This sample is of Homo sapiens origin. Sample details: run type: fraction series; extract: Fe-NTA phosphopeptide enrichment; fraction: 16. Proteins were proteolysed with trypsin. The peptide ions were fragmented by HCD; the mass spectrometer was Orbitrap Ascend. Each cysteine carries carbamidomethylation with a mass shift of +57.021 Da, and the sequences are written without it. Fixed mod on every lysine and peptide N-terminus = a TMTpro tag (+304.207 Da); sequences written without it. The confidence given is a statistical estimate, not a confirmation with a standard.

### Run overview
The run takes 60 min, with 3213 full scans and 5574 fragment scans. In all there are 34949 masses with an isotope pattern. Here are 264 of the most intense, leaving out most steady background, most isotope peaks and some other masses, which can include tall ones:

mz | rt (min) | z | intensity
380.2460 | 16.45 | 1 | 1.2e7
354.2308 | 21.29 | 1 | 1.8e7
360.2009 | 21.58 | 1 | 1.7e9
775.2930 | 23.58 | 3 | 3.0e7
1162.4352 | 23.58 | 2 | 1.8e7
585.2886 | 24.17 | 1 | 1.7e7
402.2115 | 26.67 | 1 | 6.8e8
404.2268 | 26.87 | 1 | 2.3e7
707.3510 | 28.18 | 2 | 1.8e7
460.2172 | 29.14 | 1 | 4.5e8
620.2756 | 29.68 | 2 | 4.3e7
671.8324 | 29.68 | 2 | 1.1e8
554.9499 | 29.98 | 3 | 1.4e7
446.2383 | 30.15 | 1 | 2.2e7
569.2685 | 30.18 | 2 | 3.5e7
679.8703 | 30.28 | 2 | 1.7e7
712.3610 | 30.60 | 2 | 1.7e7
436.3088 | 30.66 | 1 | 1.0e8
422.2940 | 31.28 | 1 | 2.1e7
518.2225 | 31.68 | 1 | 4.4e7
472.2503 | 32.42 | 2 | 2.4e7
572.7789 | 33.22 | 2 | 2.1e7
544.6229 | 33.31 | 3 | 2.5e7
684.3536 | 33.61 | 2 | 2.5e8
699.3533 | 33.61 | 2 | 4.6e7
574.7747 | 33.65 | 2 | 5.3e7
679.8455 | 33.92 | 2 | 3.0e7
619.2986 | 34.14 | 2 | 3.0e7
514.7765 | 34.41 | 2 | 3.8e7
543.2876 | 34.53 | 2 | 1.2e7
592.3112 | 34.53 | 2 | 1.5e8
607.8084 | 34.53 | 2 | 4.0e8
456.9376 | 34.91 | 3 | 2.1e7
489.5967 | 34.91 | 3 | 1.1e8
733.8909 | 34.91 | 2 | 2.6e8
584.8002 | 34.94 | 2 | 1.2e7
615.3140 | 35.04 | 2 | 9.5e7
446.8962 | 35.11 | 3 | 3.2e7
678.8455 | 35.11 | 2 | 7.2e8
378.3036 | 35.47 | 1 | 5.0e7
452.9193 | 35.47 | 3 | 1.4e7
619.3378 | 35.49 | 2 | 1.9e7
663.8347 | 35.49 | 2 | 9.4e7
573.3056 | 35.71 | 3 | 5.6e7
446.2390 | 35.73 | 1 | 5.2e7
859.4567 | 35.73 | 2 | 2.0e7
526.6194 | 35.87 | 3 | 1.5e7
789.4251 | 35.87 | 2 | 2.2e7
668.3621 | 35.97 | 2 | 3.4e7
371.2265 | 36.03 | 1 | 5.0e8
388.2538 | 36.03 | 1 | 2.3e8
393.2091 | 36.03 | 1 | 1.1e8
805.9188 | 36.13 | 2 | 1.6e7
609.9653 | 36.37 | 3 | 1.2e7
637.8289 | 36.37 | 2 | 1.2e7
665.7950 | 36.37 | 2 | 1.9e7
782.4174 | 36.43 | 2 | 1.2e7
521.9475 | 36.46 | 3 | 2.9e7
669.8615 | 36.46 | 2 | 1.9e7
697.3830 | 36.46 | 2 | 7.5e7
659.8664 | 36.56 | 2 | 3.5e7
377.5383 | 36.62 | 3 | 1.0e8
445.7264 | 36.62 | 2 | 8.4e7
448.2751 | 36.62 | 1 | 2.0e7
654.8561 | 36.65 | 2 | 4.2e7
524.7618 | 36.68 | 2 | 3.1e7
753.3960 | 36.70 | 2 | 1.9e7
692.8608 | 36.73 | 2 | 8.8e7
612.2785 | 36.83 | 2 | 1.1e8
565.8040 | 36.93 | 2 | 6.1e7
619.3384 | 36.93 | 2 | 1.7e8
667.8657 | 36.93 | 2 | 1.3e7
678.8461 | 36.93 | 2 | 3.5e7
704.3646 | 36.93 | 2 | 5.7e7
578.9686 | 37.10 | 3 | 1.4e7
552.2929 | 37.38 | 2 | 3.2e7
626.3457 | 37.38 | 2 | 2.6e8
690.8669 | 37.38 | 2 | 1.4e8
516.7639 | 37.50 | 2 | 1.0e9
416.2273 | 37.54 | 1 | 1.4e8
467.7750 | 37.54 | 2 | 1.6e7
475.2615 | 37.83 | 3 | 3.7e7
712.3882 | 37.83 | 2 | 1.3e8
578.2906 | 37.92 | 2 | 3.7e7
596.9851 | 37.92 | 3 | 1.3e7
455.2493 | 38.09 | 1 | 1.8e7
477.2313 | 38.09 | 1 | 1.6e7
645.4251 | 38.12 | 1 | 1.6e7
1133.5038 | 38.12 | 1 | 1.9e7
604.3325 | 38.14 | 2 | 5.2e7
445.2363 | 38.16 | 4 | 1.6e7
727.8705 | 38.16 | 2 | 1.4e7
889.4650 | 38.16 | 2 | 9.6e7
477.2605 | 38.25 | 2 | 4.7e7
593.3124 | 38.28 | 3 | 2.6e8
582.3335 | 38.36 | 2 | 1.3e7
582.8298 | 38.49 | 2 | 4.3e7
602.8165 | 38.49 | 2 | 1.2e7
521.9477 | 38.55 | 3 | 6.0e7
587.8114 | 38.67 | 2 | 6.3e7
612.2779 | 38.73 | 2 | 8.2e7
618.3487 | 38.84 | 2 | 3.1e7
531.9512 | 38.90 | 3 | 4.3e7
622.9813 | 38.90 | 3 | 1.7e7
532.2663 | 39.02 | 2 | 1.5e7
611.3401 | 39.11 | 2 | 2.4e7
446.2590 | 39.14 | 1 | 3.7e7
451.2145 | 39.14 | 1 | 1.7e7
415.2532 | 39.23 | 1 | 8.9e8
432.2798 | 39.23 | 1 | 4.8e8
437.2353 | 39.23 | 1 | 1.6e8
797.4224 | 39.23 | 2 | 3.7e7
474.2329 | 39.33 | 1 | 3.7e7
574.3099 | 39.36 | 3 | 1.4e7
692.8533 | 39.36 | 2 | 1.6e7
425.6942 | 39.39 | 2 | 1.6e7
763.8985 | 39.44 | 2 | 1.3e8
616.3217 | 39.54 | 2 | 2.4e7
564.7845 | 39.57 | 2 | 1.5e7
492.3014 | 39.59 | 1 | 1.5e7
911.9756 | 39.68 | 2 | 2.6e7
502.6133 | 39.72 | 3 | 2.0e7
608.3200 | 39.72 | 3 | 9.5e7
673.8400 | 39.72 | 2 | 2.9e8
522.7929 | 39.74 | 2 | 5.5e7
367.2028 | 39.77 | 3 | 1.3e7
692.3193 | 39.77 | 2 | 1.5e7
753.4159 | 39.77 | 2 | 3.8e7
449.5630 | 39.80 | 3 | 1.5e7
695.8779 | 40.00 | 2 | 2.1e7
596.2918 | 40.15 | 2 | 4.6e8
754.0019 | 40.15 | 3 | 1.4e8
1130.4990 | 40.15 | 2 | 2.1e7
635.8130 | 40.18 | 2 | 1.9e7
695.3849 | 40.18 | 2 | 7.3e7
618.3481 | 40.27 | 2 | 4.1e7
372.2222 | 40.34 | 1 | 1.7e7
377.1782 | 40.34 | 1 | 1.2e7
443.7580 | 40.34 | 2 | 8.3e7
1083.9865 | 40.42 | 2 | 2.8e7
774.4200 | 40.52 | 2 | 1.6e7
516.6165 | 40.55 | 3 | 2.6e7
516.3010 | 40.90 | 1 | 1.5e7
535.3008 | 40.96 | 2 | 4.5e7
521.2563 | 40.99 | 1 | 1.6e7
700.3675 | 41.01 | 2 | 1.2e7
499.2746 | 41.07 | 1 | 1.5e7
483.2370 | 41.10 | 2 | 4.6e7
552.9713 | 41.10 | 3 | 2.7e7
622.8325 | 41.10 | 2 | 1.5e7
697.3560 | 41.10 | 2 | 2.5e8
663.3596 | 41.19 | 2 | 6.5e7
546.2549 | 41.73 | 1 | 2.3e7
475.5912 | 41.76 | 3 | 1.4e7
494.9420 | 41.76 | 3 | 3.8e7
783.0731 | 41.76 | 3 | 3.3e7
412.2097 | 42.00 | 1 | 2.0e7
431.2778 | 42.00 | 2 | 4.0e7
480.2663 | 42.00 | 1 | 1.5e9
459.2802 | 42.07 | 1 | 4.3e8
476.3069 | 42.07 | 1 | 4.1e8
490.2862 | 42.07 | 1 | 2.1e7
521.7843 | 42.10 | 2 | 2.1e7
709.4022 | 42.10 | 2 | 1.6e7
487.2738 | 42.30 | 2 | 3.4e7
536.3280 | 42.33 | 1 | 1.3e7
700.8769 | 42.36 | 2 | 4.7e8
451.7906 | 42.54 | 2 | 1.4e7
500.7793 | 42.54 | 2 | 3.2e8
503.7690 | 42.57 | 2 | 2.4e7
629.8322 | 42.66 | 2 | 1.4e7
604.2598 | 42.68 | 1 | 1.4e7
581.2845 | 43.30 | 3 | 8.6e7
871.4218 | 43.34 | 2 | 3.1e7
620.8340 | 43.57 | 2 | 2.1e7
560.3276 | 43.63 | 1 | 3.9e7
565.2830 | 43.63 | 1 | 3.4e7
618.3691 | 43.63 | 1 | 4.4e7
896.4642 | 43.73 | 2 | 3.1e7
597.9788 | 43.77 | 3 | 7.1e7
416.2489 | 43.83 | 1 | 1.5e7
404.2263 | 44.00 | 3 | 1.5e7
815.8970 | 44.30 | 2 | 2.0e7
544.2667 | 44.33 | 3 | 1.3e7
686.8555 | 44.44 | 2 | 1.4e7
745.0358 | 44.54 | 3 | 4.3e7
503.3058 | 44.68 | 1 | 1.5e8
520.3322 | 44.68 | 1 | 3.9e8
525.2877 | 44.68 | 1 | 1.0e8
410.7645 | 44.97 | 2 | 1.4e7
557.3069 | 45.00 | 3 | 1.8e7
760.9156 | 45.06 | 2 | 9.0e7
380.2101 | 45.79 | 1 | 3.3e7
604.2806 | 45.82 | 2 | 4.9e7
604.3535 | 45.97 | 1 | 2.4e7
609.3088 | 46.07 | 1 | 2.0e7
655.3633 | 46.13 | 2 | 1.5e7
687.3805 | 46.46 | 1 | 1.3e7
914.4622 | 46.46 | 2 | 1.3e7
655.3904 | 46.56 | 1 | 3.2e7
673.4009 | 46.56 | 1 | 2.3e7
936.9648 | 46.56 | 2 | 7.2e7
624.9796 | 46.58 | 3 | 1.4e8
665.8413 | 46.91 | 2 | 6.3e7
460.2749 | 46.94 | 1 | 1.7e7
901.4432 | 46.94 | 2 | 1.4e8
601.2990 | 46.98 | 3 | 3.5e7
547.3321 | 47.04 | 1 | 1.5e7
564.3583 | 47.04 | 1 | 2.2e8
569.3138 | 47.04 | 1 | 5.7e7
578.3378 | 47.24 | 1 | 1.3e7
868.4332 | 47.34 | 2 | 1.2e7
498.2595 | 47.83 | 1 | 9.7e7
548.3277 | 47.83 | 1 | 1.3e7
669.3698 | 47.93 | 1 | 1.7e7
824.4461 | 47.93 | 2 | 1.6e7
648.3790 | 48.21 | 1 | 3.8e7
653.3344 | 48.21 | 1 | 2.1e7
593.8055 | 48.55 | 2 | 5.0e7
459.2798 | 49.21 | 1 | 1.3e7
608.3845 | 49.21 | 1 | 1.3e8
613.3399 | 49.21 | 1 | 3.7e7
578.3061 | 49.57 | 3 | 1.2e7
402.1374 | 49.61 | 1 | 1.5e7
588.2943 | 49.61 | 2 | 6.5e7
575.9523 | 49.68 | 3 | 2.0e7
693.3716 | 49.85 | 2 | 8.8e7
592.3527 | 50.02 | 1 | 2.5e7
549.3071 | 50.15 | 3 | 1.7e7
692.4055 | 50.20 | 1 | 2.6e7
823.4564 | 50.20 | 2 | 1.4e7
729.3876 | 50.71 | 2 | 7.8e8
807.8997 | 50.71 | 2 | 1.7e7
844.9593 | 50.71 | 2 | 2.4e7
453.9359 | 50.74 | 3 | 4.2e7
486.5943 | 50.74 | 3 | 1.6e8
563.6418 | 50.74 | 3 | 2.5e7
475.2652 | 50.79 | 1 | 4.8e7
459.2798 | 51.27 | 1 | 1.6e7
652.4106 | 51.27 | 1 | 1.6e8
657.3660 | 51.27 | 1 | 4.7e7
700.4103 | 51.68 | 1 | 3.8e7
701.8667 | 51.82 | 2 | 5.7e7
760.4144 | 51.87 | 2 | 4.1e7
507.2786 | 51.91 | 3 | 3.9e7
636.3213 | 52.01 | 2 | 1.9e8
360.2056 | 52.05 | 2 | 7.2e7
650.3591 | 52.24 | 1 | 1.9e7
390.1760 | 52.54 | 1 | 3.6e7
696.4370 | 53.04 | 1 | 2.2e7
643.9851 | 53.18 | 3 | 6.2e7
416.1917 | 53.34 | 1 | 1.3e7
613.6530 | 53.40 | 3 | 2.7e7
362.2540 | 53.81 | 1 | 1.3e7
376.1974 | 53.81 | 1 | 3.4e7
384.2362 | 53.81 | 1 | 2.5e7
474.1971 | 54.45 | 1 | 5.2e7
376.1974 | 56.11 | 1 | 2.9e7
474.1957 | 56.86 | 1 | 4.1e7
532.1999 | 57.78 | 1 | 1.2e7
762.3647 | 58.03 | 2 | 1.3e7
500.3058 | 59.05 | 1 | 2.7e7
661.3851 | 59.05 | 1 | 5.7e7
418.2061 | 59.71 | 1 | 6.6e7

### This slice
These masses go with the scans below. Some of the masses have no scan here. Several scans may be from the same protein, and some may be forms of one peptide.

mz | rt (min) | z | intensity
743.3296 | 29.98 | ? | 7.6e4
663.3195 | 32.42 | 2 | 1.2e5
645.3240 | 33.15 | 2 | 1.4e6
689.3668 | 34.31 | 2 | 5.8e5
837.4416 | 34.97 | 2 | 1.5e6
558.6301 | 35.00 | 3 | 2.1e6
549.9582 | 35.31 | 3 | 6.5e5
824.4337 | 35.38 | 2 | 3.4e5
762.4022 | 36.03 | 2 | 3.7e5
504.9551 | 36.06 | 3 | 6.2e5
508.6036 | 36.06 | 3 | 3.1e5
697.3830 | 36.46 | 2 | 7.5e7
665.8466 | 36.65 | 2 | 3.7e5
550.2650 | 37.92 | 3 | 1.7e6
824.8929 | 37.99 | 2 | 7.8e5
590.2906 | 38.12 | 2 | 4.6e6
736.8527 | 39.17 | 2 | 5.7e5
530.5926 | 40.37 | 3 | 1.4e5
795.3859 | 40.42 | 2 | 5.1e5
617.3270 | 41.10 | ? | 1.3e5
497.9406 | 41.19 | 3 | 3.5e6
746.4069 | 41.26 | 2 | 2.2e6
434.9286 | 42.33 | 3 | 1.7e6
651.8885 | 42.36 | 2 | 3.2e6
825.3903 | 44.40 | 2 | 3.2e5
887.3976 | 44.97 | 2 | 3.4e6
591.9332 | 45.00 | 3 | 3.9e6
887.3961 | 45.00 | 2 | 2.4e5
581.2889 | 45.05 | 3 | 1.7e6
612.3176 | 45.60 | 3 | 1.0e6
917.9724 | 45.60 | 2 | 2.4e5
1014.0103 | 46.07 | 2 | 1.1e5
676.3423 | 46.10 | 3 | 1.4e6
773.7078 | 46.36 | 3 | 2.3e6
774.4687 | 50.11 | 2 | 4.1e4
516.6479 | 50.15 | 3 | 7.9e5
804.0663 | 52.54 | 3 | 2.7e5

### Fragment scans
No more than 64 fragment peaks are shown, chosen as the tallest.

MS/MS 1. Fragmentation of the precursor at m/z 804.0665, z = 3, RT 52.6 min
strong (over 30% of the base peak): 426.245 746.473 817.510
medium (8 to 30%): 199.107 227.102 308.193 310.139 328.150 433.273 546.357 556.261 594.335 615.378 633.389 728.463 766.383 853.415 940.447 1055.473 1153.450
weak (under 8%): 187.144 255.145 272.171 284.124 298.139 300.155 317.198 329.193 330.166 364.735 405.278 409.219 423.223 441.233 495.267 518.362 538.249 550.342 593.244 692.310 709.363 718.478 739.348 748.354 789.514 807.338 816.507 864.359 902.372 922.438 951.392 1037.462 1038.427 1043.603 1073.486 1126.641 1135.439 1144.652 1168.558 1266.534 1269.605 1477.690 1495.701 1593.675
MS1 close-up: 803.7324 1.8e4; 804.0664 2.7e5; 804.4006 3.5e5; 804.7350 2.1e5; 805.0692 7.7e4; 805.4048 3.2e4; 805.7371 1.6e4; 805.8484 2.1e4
Labelled peaks: y2 (272.171) | y3 (329.193) | y4 (426.245) | y5 (593.244) | y6 (692.310) | y7 (807.338) | y8 (864.359) | y9 (951.392) | y10 (1038.427) | y11 (1153.450) | y12 (1266.534) | y15 (1593.675) | b1 (433.273) | b2 (546.357) | b3 (633.389) | b4 (746.473) | b5 (817.510) | b7 (1043.603) | b8 (1144.652) | y2-NH3 (255.145) | y4-NH3 (409.219) | y5-H3PO4 (495.267) | y6-H3PO4 (594.335) | y7-H3PO4 (709.363) | y8-H3PO4 (766.383) | y9-H3PO4 (853.415) | y10-H3PO4 (940.447) | y11-H3PO4 (1055.473) | y11-H2O (1135.439) | y12-H3PO4 (1168.558) | y13-H3PO4 (1269.605) | y15-H3PO4 (1495.701) | y15-H3PO4++ (748.354) | b3-H2O (615.378) | b4-H2O (728.463) | b8-H2O (1126.641) | a1 (405.278) | a2 (518.362) | a4 (718.478) | a5 (789.514) | int PE-CO (199.107) | int PE (227.102) | int APE (298.139) | int PET-H2O (310.139) | int PET (328.150) | int TLD (330.166) | int PETL (441.233) | int PETLD (556.261)
First choice: QISLAPETLDSSGDVS[Phospho]PGPR 0.99
Source protein: Rho guanine nucleotide exchange factor 40 (ARHGEF40, Q8TER5)

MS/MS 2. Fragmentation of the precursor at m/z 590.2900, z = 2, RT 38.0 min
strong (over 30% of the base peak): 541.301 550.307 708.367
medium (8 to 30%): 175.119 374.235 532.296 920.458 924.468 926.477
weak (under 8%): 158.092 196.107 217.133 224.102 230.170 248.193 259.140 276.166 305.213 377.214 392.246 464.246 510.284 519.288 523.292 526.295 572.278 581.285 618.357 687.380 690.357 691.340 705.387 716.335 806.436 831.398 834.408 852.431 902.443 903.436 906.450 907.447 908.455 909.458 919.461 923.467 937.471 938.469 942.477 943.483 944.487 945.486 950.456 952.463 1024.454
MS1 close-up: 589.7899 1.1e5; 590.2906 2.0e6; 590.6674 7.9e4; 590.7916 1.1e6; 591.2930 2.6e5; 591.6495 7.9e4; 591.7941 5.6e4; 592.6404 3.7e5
Labelled peaks: y1 (175.119) | y2 (276.166) | y3 (377.214) | y4 (464.246) | y6 (708.367) | b3 (716.335) | y1-NH3 (158.092) | y2-NH3 (259.140) | y6-H2O (690.357) | y6-NH3 (691.340) | b3-H3PO4 (618.357) | b4-H3PO4 (705.387) | b5-H3PO4 (806.436) | precursor-H3PO4++ (541.301) | precursor-H2O++ (581.285) | cleaved tag (305.213)
First choice: S[Phospho]PFSTTR 0.99
Source protein: E3 ubiquitin-protein ligase Praja-1 (PJA1, Q8NG27)

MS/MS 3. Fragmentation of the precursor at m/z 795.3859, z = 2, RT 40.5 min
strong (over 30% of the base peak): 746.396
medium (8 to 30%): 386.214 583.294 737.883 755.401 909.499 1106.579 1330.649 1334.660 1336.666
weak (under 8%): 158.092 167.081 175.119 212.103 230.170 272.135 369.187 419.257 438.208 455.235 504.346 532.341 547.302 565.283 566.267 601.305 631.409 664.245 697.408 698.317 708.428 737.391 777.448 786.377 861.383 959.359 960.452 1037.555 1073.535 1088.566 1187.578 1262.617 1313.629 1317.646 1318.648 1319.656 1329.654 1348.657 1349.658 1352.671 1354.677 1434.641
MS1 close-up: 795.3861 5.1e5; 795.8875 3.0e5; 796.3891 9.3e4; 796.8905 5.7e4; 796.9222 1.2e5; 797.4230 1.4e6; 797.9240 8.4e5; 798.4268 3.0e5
Labelled peaks: y1 (175.119) | y3 (386.214) | y7 (959.359) | b1 (419.257) | b2 (532.341) | b3 (631.409) | b5 (909.499) | b6 (1037.555) | y1-NH3 (158.092) | y2-NH3 (272.135) | y3-NH3 (369.187) | y4-H3PO4 (455.235) | y5-H3PO4 (583.294) | y5-NH3 (664.245) | y6-H3PO4 (698.317) | y7-H3PO4 (861.383) | y8-H3PO4 (960.452) | y9-H3PO4 (1073.535) | b4-NH3 (777.448) | b7-H3PO4 (1106.579) | a2 (504.346) | precursor-H3PO4++ (746.396) | precursor-H2O++ (786.377) | int PN (212.103)
First choice: NLVYDQS[Phospho]PNR 0.99
Source protein: Nuclear distribution protein nudE homolog 1 (NDE1, Q9NXR1)

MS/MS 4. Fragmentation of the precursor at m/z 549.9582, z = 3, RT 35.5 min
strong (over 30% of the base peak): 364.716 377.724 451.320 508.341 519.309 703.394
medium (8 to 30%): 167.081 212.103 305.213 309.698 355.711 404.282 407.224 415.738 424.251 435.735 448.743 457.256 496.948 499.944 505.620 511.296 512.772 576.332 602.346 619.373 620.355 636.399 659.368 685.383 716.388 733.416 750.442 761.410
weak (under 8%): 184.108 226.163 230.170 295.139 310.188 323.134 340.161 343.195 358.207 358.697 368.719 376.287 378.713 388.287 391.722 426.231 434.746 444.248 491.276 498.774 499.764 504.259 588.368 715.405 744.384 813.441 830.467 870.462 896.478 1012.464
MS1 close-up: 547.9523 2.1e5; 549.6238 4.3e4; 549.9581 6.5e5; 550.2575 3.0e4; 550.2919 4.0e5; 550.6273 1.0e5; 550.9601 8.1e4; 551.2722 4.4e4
Labelled peaks: y1 (451.320) | y1++ (226.163) | y2 (508.341) | y3 (636.399) | y4 (750.442) | y5++ (424.251) | b1 (404.282) | b2 (519.309) | b3 (620.355) | b6 (1012.464) | y3-NH3 (619.373) | y3-NH3++ (310.188) | y4-NH3 (733.416) | y5-NH3 (830.467) | y5-NH3++ (415.738) | b3-H2O (602.346) | b4-H3PO4 (703.394) | a1 (376.287) | int PN-CO (184.108) | int PN (212.103) | int PNQ (340.161) | cleaved tag (305.213)
First choice: VDTT[Phospho]PNQGK 0.90; or VDT[Phospho]TPNQGK 0.05
Source protein: Ribosome-binding protein 1 (RRBP1, Q9P2E9)

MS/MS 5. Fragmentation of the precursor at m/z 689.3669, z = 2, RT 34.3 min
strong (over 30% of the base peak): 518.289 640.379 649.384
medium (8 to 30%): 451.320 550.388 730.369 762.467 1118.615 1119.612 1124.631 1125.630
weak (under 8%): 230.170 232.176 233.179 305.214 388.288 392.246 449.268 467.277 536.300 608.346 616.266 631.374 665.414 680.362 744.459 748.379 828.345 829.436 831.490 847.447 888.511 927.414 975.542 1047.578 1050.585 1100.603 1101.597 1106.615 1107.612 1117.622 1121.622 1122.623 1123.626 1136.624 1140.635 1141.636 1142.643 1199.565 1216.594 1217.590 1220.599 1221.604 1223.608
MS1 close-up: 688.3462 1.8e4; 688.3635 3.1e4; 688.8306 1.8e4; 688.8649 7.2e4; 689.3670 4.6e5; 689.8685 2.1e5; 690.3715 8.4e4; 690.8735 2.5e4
Labelled peaks: y1 (451.320) | y2 (550.388) | y3 (665.414) | y4 (762.467) | b1 (392.246) | b2 (449.268) | b3 (616.266) | b5 (828.345) | b6 (927.414) | y4-H2O (744.459) | y5-H3PO4 (831.490) | y6-H3PO4 (888.511) | b3-H3PO4 (518.289) | b5-H3PO4 (730.369) | b6-H3PO4 (829.436) | precursor-H3PO4++ (640.379) | precursor-H2O++ (680.362) | cleaved tag (305.214)
First choice: SGS[Phospho]PDVK 0.99
Source protein: DNA-binding protein SATB2 (SATB2, Q9UPW6)

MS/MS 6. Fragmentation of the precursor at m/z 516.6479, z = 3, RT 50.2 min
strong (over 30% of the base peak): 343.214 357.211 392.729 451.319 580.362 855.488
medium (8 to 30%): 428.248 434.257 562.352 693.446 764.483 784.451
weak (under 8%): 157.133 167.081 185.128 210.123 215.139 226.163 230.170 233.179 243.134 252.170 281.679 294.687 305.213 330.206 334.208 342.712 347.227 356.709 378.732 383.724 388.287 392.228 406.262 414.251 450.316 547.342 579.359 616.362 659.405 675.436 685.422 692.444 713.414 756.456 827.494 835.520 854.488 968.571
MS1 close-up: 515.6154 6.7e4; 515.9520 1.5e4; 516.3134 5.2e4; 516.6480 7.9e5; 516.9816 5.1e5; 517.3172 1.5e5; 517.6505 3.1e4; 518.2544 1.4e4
Labelled peaks: y1 (451.319) | y1++ (226.163) | y2 (580.362) | y3 (693.446) | y3++ (347.227) | y4 (764.483) | y5 (835.520) | b1 (434.257) | b2 (547.342) | b3 (616.362) | b4 (713.414) | b5 (784.451) | b6 (855.488) | b7 (968.571) | y2-H2O (562.352) | y2-H2O++ (281.679) | y3-H2O (675.436) | a1 (406.262) | a4 (685.422) | a5 (756.456) | a6 (827.494) | int AL-CO (157.133) | int S[Dehydrated]P (167.081) | int AL (185.128) | int LE-CO (215.139) | int LE (243.134) | cleaved tag (305.213)
First choice: ELS[Dehydrated]PAALEK 0.85
Source protein: Surfeit locus protein 6 (SURF6, O75683)

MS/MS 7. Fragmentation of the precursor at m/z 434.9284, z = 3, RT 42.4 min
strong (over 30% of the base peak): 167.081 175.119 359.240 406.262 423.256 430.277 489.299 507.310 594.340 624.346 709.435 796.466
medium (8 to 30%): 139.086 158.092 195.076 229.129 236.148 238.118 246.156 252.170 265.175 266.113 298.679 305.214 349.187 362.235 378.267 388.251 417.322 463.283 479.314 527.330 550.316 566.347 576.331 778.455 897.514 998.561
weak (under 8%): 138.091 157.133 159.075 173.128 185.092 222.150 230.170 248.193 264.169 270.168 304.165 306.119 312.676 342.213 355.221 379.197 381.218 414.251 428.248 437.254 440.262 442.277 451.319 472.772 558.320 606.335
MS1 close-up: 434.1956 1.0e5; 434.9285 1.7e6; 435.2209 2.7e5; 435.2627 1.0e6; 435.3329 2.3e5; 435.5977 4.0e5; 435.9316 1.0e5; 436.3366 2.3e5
Labelled peaks: y1 (175.119) | y2 (246.156) | y3 (359.240) | y4 (430.277) | y5 (527.330) | y5++ (264.169) | y6++ (298.679) | y7 (709.435) | y7++ (355.221) | y8 (796.466) | y9 (897.514) | b1 (406.262) | b2 (507.310) | b3 (594.340) | y1-NH3 (158.092) | y2-NH3 (229.129) | y3-NH3 (342.213) | y8-H2O (778.455) | b2-H2O (489.299) | b3-H2O (576.331) | a1 (378.267) | a2 (479.314) | a3 (566.347) | int S[Dehydrated]P-CO (139.086) | int S[Dehydrated]P (167.081) | int S[Dehydrated]PA (238.118) | cleaved tag (305.214)
First choice: TTSIS[Dehydrated]PALAR 0.90
Source protein: TRAF2 and NCK-interacting protein kinase (TNIK, Q9UKE5)

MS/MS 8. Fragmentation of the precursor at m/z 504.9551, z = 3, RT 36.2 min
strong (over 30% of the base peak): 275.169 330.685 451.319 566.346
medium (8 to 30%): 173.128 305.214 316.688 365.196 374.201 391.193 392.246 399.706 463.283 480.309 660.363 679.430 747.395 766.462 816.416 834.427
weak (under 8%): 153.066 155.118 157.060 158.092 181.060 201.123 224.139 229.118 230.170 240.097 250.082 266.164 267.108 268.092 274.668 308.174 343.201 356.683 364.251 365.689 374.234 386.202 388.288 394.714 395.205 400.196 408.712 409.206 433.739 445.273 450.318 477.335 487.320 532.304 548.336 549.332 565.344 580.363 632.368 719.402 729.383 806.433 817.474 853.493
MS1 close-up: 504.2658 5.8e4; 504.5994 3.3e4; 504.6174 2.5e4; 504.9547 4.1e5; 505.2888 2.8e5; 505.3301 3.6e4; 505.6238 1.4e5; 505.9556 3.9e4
Labelled peaks: y1 (451.319) | y2 (566.346) | y3 (679.430) | y4 (766.462) | y5 (853.493) | b1 (392.246) | b2 (463.283) | b3 (532.304) | b4 (660.363) | b5 (747.395) | b6 (834.427) | y2-H2O (548.336) | y2-H2O++ (274.668) | b2-H2O (445.273) | b5-H2O (729.383) | b6-H2O (816.416) | a1 (364.251) | a4 (632.368) | a5 (719.402) | a6 (806.433) | int SL-CO (173.128) | int SL (201.123) | int LD (229.118) | cleaved tag (305.214)
First choice: SAS[Dehydrated]QSSLDK 0.85
Source protein: C-Jun-amino-terminal kinase-interacting protein 4 (SPAG9, O60271)

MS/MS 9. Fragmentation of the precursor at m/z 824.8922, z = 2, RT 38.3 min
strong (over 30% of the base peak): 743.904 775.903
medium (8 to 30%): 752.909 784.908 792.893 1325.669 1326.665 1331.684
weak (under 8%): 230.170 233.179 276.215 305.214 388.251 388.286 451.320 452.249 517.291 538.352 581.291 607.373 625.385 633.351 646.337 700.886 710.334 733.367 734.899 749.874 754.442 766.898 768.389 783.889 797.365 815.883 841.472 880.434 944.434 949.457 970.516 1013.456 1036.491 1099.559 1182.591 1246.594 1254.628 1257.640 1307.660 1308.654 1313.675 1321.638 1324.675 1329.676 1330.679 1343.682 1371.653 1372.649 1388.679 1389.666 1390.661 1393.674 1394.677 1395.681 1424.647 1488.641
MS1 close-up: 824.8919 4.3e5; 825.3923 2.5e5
Labelled peaks: y1 (451.320) | y2 (538.352) | b1 (452.249) | b2 (581.291) | b3 (710.334) | b4 (797.365) | b5 (944.434) | y3-H3PO4 (607.373) | y4-H3PO4 (754.442) | y5-H3PO4 (841.472) | y6-H3PO4 (970.516) | y7-H3PO4 (1099.559) | b2-CH4SO (517.291) | b3-CH4SO (646.337) | b4-CH4SO (733.367) | b5-CH4SO (880.434) | b6-H3PO4 (1013.456) | precursor-H3PO4++ (775.903) | precursor-CH4SO++ (792.893) | precursor-H2O++ (815.883) | cleaved tag (305.214)
First choice: M[Oxidation]EESFS[Phospho]SK 0.95
Source protein: Lamina-associated polypeptide 2, isoforms beta/gamma (TMPO, P42167)

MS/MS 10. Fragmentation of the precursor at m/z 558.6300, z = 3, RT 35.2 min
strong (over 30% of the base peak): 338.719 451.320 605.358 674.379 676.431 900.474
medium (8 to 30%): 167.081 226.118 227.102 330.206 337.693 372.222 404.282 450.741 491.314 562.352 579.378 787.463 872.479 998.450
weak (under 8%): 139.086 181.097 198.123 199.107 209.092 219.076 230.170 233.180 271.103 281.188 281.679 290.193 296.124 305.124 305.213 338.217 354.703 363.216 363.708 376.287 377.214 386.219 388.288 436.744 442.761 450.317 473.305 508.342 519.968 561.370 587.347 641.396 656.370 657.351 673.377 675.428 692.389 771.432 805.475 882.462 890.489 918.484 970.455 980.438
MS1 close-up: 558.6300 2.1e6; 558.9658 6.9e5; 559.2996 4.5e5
Labelled peaks: y1 (451.320) | y2 (579.378) | y2++ (290.193) | y3 (676.431) | y3++ (338.719) | y4 (805.475) | b1 (404.282) | b2 (491.314) | b3 (605.358) | b6 (998.450) | y2-H2O (561.370) | y2-NH3 (562.352) | y2-NH3++ (281.679) | y3-NH3++ (330.206) | y4-H2O (787.463) | y5-H2O++ (442.761) | b2-H2O (473.305) | b3-H2O (587.347) | b4-H3PO4 (674.379) | b5-H3PO4 (771.432) | b6-H3PO4 (900.474) | b6-H2O (980.438) | a1 (376.287) | a6 (970.455) | int PQ-CO (198.123) | int PE-CO (199.107) | int PE-H2O (209.092) | int PQ (226.118) | int PE (227.102) | cleaved tag (305.213)
First choice: VSNS[Phospho]PEPQK 0.99
Source protein: C-Jun-amino-terminal kinase-interacting protein 4 (SPAG9, O60271)

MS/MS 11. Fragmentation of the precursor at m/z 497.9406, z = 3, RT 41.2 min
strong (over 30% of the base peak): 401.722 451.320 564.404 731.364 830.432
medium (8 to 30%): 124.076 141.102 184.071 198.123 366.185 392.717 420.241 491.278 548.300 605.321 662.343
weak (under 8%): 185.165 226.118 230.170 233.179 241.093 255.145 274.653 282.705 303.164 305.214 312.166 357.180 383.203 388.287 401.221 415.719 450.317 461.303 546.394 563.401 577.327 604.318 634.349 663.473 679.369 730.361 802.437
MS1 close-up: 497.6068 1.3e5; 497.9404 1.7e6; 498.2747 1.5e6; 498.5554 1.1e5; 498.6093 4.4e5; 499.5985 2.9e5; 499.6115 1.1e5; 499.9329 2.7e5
Labelled peaks: y1 (451.320) | y2 (564.404) | y2++ (282.705) | y3 (663.473) | b1 (420.241) | b2 (491.278) | b3 (548.300) | b4 (605.321) | b5 (662.343) | y2-H2O (546.394) | b6-H3PO4 (731.364) | b7-H3PO4 (830.432) | a4 (577.327) | a5 (634.349) | cleaved tag (305.214)
First choice: DAGGGS[Phospho]VLK 0.99
Source protein: Histamine H1 receptor (HRH1, P35367)

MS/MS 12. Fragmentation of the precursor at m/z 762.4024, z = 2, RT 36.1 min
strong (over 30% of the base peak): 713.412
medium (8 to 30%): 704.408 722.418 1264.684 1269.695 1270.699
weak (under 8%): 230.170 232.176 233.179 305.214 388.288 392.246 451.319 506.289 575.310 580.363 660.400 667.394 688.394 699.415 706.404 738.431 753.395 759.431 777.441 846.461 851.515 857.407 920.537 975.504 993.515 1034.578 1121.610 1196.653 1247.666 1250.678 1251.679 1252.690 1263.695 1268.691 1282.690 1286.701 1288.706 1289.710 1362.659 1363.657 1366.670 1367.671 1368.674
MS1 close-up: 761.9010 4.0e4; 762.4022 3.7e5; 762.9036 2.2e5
Labelled peaks: y1 (451.319) | y2 (580.363) | y3 (667.394) | y4 (738.431) | y5 (851.515) | b1 (392.246) | b2 (506.289) | b5 (857.407) | y6-H3PO4 (920.537) | y7-H3PO4 (1034.578) | b3-H3PO4 (575.310) | b4-H3PO4 (688.394) | b5-H3PO4 (759.431) | b6-H3PO4 (846.461) | b7-H3PO4 (975.504) | precursor-H3PO4++ (713.412) | precursor-H2O++ (753.395) | cleaved tag (305.214)
First choice: SNS[Phospho]LASEK 0.99
Source protein: TBC1 domain family member 4 (TBC1D4, O60343)

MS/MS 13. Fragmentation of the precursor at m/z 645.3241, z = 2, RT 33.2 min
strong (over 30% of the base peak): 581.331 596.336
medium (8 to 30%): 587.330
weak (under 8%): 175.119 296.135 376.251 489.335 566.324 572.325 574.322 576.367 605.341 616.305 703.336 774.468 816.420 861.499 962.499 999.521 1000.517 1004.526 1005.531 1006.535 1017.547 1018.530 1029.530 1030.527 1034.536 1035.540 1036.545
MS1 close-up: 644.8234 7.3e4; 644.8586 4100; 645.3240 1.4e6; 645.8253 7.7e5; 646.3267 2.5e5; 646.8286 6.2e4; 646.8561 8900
Labelled peaks: y1 (175.119) | b1 (376.251) | b2 (489.335) | b3 (576.367) | b5 (774.468) | b6 (861.499) | y6-H3PO4 (616.305) | y7-H3PO4 (703.336) | y8-H3PO4 (816.420) | b8-H3PO4 (1017.547) | precursor-H3PO4++ (596.336)
First choice: AISPTSSS[Phospho]R 0.55; or AISPTSS[Phospho]SR 0.40
Source protein: Protein unc-13 homolog B (UNC13B, O14795)

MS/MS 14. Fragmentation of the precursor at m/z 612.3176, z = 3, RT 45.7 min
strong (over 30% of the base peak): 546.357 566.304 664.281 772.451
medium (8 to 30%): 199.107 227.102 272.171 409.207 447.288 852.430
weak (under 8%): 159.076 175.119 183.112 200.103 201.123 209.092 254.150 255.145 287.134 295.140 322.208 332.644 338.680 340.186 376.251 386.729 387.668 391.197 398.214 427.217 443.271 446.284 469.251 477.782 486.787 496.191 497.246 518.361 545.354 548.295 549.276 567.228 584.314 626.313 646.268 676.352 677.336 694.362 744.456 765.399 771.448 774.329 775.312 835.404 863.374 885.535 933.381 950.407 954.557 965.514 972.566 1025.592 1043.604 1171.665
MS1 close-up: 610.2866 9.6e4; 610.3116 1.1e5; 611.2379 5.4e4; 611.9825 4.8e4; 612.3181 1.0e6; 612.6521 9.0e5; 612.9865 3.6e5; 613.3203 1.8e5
Labelled peaks: y1 (175.119) | y2 (272.171) | y4 (496.191) | y5 (567.228) | y6 (664.281) | y6++ (332.644) | y8 (863.374) | y9 (950.407) | b1 (376.251) | b2 (447.288) | b3 (546.357) | b5 (772.451) | b6 (885.535) | b7 (972.566) | b8 (1043.604) | b9 (1171.665) | y2-NH3 (255.145) | y4-H3PO4 (398.214) | y5-H3PO4 (469.251) | y6-H3PO4 (566.304) | y6-H2O (646.268) | y7-H3PO4 (694.362) | y7-H2O (774.329) | y7-NH3 (775.312) | y7-H2O++ (387.668) | y8-H3PO4 (765.399) | y9-H3PO4 (852.430) | y9-NH3 (933.381) | y10-H3PO4 (965.514) | b7-H2O (954.557) | b8-H2O (1025.592) | a3 (518.361) | a5 (744.456) | int SA (159.076) | int LS-H2O (183.112) | int PE-CO (199.107) | int AQ (200.103) | int LS (201.123) | int PE-H2O (209.092) | int PE (227.102) | int SAQ (287.134) | int PEL (340.186) | int PELS (427.217) | int PELSAQ (626.313)
First choice: AAVPELSAQPAGS[Phospho]PR 0.99
Source protein: Wilms tumor protein 1-interacting protein (WTIP, A6NIX2)

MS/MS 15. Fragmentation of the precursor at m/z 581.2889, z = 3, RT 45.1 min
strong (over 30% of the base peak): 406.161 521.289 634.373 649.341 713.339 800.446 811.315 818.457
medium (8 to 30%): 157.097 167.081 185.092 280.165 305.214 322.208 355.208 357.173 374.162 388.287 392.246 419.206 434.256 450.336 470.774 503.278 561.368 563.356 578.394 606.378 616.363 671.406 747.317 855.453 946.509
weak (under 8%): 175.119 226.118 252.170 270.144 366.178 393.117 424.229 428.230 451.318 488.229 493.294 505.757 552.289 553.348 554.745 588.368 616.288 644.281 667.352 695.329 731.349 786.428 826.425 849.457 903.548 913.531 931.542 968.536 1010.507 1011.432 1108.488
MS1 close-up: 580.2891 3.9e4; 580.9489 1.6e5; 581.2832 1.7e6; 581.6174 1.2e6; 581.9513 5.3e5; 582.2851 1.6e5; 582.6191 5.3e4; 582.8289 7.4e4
Labelled peaks: y1 (175.119) | y3 (419.206) | y6 (811.315) | y6++ (406.161) | y8 (1011.432) | y9 (1108.488) | y9++ (554.745) | b1 (434.256) | b2 (521.289) | b3 (634.373) | b5 (818.457) | b6 (931.542) | y3-CH4SO (355.208) | y4-H3PO4 (488.229) | y5-H3PO4 (616.288) | y6-H3PO4 (713.339) | y6-CH4SO (747.317) | y6-H3PO4++ (357.173) | y6-CH4SO++ (374.162) | y7-H3PO4 (826.425) | y9-H3PO4 (1010.507) | y9-H3PO4++ (505.757) | b2-H2O (503.278) | b3-H2O (616.363) | b5-H2O (800.446) | b6-H2O (913.531) | a2 (493.294) | a3 (606.378) | a6 (903.548) | int PS-CO (157.097) | int PS-H2O (167.081) | int PS (185.092) | int PQ (226.118) | int PQS[Phospho] (393.117) | cleaved tag (305.214)
First choice: ESIPSLPQS[Phospho]PM[Oxidation]R 0.99
Source protein: Histone-lysine N-methyltransferase 2C (KMT2C, Q8NEZ4)

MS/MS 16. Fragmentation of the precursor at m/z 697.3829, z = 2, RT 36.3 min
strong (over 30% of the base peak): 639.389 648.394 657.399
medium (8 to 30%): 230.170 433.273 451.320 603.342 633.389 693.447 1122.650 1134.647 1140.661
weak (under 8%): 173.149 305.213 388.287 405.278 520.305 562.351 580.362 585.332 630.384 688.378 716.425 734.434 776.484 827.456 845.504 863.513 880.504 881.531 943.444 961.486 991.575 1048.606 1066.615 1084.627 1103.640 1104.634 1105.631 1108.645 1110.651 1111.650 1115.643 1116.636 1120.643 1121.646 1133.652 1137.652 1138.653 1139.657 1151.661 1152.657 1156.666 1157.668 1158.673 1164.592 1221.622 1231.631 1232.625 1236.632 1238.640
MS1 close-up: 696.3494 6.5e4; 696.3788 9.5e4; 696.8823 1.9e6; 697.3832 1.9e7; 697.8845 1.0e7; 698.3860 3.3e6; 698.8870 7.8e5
Labelled peaks: y1 (451.320) | y2 (580.362) | y3 (693.447) | y5 (961.486) | b2 (433.273) | b6 (943.444) | y2-H2O (562.351) | y5-H3PO4 (863.513) | b4-H3PO4 (603.342) | b5-H3PO4 (716.425) | a2 (405.278) | precursor-H3PO4++ (648.394) | precursor-H2O++ (688.378) | cleaved tag (305.213)
First choice: GATS[Phospho]IEK 0.70; or GAST[Phospho]IEK 0.15; or GAT[Phospho]SIEK 0.15
Source protein: Kelch-like protein 5 (KLHL5, Q96PQ7), if the peptide is right

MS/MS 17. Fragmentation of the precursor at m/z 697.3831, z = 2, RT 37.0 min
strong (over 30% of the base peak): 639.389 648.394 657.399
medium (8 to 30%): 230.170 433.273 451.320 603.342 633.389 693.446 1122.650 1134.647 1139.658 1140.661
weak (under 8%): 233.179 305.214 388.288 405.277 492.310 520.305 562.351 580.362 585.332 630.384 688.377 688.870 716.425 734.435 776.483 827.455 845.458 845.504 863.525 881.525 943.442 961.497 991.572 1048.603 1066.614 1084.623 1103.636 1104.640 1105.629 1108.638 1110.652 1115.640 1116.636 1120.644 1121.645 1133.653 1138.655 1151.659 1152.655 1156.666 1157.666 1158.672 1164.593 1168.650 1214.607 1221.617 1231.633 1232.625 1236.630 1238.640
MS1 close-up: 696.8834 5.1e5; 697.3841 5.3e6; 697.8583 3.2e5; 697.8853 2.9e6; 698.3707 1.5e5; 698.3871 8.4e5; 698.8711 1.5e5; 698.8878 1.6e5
Labelled peaks: y1 (451.320) | y2 (580.362) | y3 (693.446) | y5 (961.497) | b2 (433.273) | b6 (943.442) | y2-H2O (562.351) | b4-H3PO4 (603.342) | b5-H3PO4 (716.425) | a2 (405.277) | precursor-H3PO4++ (648.394) | precursor-H2O++ (688.377) | precursor-NH3++ (688.870) | cleaved tag (305.214)
First choice: GATS[Phospho]IEK 0.70; or GAST[Phospho]IEK 0.15; or GAT[Phospho]SIEK 0.10
Source protein: Kelch-like protein 5 (KLHL5, Q96PQ7), if the peptide is right

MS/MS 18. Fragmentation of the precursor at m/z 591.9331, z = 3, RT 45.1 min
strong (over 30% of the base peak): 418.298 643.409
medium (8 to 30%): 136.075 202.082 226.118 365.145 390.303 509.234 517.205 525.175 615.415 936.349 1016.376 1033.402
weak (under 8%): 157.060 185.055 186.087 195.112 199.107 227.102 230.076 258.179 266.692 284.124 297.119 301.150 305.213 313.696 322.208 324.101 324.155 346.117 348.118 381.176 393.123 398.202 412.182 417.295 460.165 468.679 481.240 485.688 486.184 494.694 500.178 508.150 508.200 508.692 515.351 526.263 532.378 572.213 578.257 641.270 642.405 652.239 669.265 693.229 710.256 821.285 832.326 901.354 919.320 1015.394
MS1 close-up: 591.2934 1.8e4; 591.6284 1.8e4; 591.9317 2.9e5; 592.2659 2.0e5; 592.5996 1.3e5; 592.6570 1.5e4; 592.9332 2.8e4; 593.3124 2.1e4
Labelled peaks: b1 (418.298) | b2 (515.351) | b3 (643.409) | y2-H3PO4 (202.082) | y3-H3PO4 (365.145) | y4-H3PO4 (525.175) | y6-H3PO4 (710.256) | y8-H3PO4 (936.349) | y9-H3PO4 (1033.402) | a1 (390.303) | a3 (615.415) | int GQ (186.087) | int PP (195.112) | int PE-CO (199.107) | int PQ (226.118) | int PE (227.102) | int PEG (284.124) | int CY (324.101) | int PPE (324.155) | int GQC (346.117) | int PPEG (381.176) | int PEGQ (412.182) | int PPEGQ (509.234) | int PEGQC (572.213) | int PPEGQC (669.265) | imm Y (136.075) | cleaved tag (305.213)
First choice: LPQPPEGQCYS[Phospho]N 0.85
Source protein: Ubiquitin-conjugating enzyme E2 variant 1 (UBE2V1, Q13404)

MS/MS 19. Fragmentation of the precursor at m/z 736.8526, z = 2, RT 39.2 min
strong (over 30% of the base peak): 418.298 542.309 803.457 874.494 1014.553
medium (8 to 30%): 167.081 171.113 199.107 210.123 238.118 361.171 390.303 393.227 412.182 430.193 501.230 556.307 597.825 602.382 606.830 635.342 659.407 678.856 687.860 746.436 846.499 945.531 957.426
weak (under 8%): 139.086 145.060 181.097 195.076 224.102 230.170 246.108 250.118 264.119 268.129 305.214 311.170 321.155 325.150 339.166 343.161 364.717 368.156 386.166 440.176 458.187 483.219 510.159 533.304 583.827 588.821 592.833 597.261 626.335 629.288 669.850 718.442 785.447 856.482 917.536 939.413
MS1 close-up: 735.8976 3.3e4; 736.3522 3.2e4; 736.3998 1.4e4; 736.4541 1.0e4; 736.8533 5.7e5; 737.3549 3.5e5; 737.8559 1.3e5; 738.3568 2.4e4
Labelled peaks: y3 (264.119) | y4 (361.171) | b1 (418.298) | b3 (602.382) | b4 (659.407) | b5 (746.436) | b6 (803.457) | b7 (874.494) | b8 (945.531) | y2-H2O (145.060) | y3-H2O (246.108) | y4-H2O (343.161) | y5-H3PO4 (430.193) | y5-H2O (510.159) | y6-H3PO4 (501.230) | y8-H3PO4 (629.288) | y12-H3PO4 (957.426) | b6-H2O (785.447) | b7-H2O (856.482) | b9-H3PO4 (1014.553) | a1 (390.303) | a5 (718.442) | a7 (846.499) | a8 (917.536) | precursor-H3PO4++ (687.860) | int PT-CO (171.113) | int PT-H2O (181.097) | int PT (199.107) | int PSGSG (386.166) | cleaved tag (305.214)
First choice: LPSGSGAAS[Phospho]PTGS 0.99
Source protein: Neuroblast differentiation-associated protein AHNAK (AHNAK, Q09666)

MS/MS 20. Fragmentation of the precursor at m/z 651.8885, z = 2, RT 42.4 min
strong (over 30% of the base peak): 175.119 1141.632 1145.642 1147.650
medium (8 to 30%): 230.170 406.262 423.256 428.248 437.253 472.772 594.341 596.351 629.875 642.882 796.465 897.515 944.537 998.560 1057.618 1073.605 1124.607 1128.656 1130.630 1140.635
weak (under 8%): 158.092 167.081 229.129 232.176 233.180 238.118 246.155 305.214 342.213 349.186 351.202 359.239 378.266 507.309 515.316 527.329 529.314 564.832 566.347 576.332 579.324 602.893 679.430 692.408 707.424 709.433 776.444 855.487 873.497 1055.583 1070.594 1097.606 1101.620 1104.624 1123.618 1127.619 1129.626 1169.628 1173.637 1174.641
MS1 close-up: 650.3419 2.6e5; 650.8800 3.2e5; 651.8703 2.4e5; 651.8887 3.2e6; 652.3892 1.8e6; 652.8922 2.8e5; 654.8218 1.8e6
The same neutral mass as scan 7, in a different charge state and at about the same time. Recurring here: that scan's b3, y1, y2, y3, y5, y7, y8 and y9.
Labelled peaks: y1 (175.119) | y2 (246.155) | y3 (359.239) | y5 (527.329) | y6 (596.351) | y7 (709.433) | y8 (796.465) | y9 (897.515) | b1 (406.262) | b2 (507.309) | b3 (594.341) | b4 (707.424) | b5 (776.444) | b6 (873.497) | b7 (944.537) | b8 (1057.618) | b9 (1128.656) | y1-NH3 (158.092) | y2-NH3 (229.129) | y3-NH3 (342.213) | y6-NH3 (579.324) | y7-NH3 (692.408) | b3-H2O (576.332) | b6-H2O (855.487) | a1 (378.266) | a3 (566.347) | a4 (679.430) | precursor-H2O++ (642.882) | int S[Dehydrated]PA (238.118) | int IS[Dehydrated]PA (351.202) | cleaved tag (305.214)
First choice: TTSIS[Dehydrated]PALAR 0.90
Source protein: TRAF2 and NCK-interacting protein kinase (TNIK, Q9UKE5)

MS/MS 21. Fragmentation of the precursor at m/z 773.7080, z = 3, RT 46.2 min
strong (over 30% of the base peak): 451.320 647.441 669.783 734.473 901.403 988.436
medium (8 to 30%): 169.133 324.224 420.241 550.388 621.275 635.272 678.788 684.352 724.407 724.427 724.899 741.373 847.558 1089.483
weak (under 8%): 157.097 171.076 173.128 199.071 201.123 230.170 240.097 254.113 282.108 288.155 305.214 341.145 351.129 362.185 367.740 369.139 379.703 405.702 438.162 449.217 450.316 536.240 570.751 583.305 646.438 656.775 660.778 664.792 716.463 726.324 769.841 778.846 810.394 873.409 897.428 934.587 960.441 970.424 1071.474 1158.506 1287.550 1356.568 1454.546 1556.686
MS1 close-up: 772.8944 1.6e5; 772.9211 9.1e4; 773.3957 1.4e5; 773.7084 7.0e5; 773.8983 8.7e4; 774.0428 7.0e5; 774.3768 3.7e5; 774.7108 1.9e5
Labelled peaks: y1 (451.320) | y2 (550.388) | y3 (647.441) | y3++ (324.224) | y4 (734.473) | y4++ (367.740) | y5 (847.558) | y6 (934.587) | b1 (420.241) | b2 (583.305) | b3 (684.352) | b4 (741.373) | b5 (901.403) | b6 (988.436) | b7 (1089.483) | y4-H2O (716.463) | b6-H2O (970.424) | b7-H2O (1071.474) | b8-H3PO4 (1158.506) | b9-H3PO4 (1287.550) | b10-H2O (1454.546) | a5 (873.409) | a6 (960.441) | int SL-CO (173.128) | int SL (201.123) | int SLS (288.155) | cleaved tag (305.214)
First choice: DYTGCSTS[Phospho]ESLSPVK 0.80; or DYTGCST[Phospho]SESLSPVK 0.10
Source protein: Myelin protein zero-like protein 1 (MPZL1, O95297)

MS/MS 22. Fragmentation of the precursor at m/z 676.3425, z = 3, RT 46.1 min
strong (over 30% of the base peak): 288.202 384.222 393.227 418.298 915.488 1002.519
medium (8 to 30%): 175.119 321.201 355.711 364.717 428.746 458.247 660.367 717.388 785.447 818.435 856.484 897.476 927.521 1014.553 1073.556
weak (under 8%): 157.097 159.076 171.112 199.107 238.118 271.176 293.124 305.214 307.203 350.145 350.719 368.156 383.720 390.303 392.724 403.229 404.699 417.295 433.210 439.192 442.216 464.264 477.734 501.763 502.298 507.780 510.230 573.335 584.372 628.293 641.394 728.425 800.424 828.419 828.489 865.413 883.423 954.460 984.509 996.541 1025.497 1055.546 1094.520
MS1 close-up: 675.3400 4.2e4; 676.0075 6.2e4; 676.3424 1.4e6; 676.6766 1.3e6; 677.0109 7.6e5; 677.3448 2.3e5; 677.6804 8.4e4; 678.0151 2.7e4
Against scan 19, this peptide measures about 554.32 Da heavier. Recurring here: that scan's b1. Moved by the same mass: scan 19's y3 to 818.435 (y8 here), y4 to 915.488 (y9 here).
Labelled peaks: y1 (175.119) | y2 (288.202) | y3 (403.229) | y4 (502.298) | y5 (573.335) | y6 (660.367) | y7 (717.388) | y8 (818.435) | y9 (915.488) | y9++ (458.247) | y10 (1002.519) | y10++ (501.763) | y11 (1073.556) | b1 (418.298) | b6 (883.423) | b7 (954.460) | b8 (1025.497) | y2-NH3 (271.176) | y8-H2O (800.424) | y9-H2O (897.476) | y10-H2O (984.509) | y11-H2O (1055.546) | b3-H3PO4 (584.372) | b4-H3PO4 (641.394) | b5-H3PO4 (728.425) | b6-H3PO4 (785.447) | b6-H2O (865.413) | b7-H3PO4 (856.484) | b8-H3PO4 (927.521) | b9-H3PO4 (1014.553) | b9-H2O (1094.520) | a1 (390.303) | int AS (159.076) | int AV (171.112) | int PT (199.107) | cleaved tag (305.214)
First choice: LPS[Phospho]GSGAASPTGSAVDIR 0.98
Source protein: Neuroblast differentiation-associated protein AHNAK (AHNAK, Q09666)

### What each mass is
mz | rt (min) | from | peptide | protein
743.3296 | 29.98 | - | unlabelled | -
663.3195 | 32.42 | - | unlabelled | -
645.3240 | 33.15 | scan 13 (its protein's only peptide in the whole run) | AISPTSSS[Phospho]R (site uncertain) | UNC13B (rests on one peptide)
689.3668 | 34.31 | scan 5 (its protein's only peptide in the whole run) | SGS[Phospho]PDVK | SATB2 (rests on one peptide)
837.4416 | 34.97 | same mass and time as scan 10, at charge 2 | VSNS[Phospho]PEPQK | SPAG9
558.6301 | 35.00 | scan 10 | VSNS[Phospho]PEPQK | SPAG9
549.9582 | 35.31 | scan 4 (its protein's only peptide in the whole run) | VDTT[Phospho]PNQGK (site uncertain) | RRBP1 (rests on one peptide)
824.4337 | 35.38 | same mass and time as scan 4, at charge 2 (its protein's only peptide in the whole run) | VDTT[Phospho]PNQGK (site uncertain) | RRBP1 (rests on one peptide)
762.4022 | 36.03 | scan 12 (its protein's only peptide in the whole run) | SNS[Phospho]LASEK | TBC1D4 (rests on one peptide)
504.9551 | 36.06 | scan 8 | SAS[Dehydrated]QSSLDK | SPAG9
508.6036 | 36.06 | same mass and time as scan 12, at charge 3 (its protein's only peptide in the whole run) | SNS[Phospho]LASEK | TBC1D4 (rests on one peptide)
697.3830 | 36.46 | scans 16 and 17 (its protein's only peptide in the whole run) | GATS[Phospho]IEK (uncertain) | KLHL5, if the peptide is right (rests on one peptide)
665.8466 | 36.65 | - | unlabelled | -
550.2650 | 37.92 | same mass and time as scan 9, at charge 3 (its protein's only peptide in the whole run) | M[Oxidation]EESFS[Phospho]SK | TMPO (rests on one peptide)
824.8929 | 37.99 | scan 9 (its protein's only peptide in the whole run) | M[Oxidation]EESFS[Phospho]SK | TMPO (rests on one peptide)
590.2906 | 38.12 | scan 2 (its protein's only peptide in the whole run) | S[Phospho]PFSTTR | PJA1 (rests on one peptide)
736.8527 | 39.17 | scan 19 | LPSGSGAAS[Phospho]PTGS | AHNAK
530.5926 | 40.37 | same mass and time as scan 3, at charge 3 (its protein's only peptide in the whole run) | NLVYDQS[Phospho]PNR | NDE1 (rests on one peptide)
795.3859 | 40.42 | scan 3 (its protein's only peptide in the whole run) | NLVYDQS[Phospho]PNR | NDE1 (rests on one peptide)
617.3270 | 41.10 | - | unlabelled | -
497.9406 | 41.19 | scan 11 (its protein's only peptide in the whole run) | DAGGGS[Phospho]VLK | HRH1 (rests on one peptide)
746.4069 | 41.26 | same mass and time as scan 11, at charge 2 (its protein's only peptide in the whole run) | DAGGGS[Phospho]VLK | HRH1 (rests on one peptide)
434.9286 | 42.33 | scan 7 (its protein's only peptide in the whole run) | TTSIS[Dehydrated]PALAR | TNIK (rests on one peptide)
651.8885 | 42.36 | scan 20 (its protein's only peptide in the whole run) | TTSIS[Dehydrated]PALAR | TNIK (rests on one peptide)
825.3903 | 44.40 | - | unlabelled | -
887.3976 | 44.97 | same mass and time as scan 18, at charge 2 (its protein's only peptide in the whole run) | LPQPPEGQCYS[Phospho]N | UBE2V1 (rests on one peptide)
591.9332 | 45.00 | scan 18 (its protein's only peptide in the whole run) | LPQPPEGQCYS[Phospho]N | UBE2V1 (rests on one peptide)
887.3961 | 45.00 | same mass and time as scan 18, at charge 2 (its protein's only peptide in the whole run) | LPQPPEGQCYS[Phospho]N | UBE2V1 (rests on one peptide)
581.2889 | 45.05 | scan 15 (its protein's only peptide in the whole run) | ESIPSLPQS[Phospho]PM[Oxidation]R | KMT2C (rests on one peptide)
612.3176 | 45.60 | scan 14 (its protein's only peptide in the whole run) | AAVPELSAQPAGS[Phospho]PR | WTIP (rests on one peptide)
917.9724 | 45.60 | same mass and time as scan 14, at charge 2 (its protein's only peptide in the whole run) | AAVPELSAQPAGS[Phospho]PR | WTIP (rests on one peptide)
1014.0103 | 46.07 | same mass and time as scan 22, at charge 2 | LPS[Phospho]GSGAASPTGSAVDIR | AHNAK
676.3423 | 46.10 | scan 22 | LPS[Phospho]GSGAASPTGSAVDIR | AHNAK
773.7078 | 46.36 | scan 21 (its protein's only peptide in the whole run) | DYTGCSTS[Phospho]ESLSPVK (site uncertain) | MPZL1 (rests on one peptide)
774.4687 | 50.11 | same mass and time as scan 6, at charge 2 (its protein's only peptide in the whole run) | ELS[Dehydrated]PAALEK | SURF6 (rests on one peptide)
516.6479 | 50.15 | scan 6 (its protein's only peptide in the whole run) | ELS[Dehydrated]PAALEK | SURF6 (rests on one peptide)
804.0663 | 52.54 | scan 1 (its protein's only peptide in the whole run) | QISLAPETLDSSGDVS[Phospho]PGPR | ARHGEF40 (rests on one peptide)

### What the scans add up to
- Scans 8 and 10: 2 peptides of C-Jun-amino-terminal kinase-interacting protein 4 (SPAG9, O60271). These scans cover residues 248-256 and 728-736 of its 1321 residues.
- Scans 19 and 22: 2 peptides of Neuroblast differentiation-associated protein AHNAK (AHNAK, Q09666). These scans cover residues 208-225 of its 5890 residues.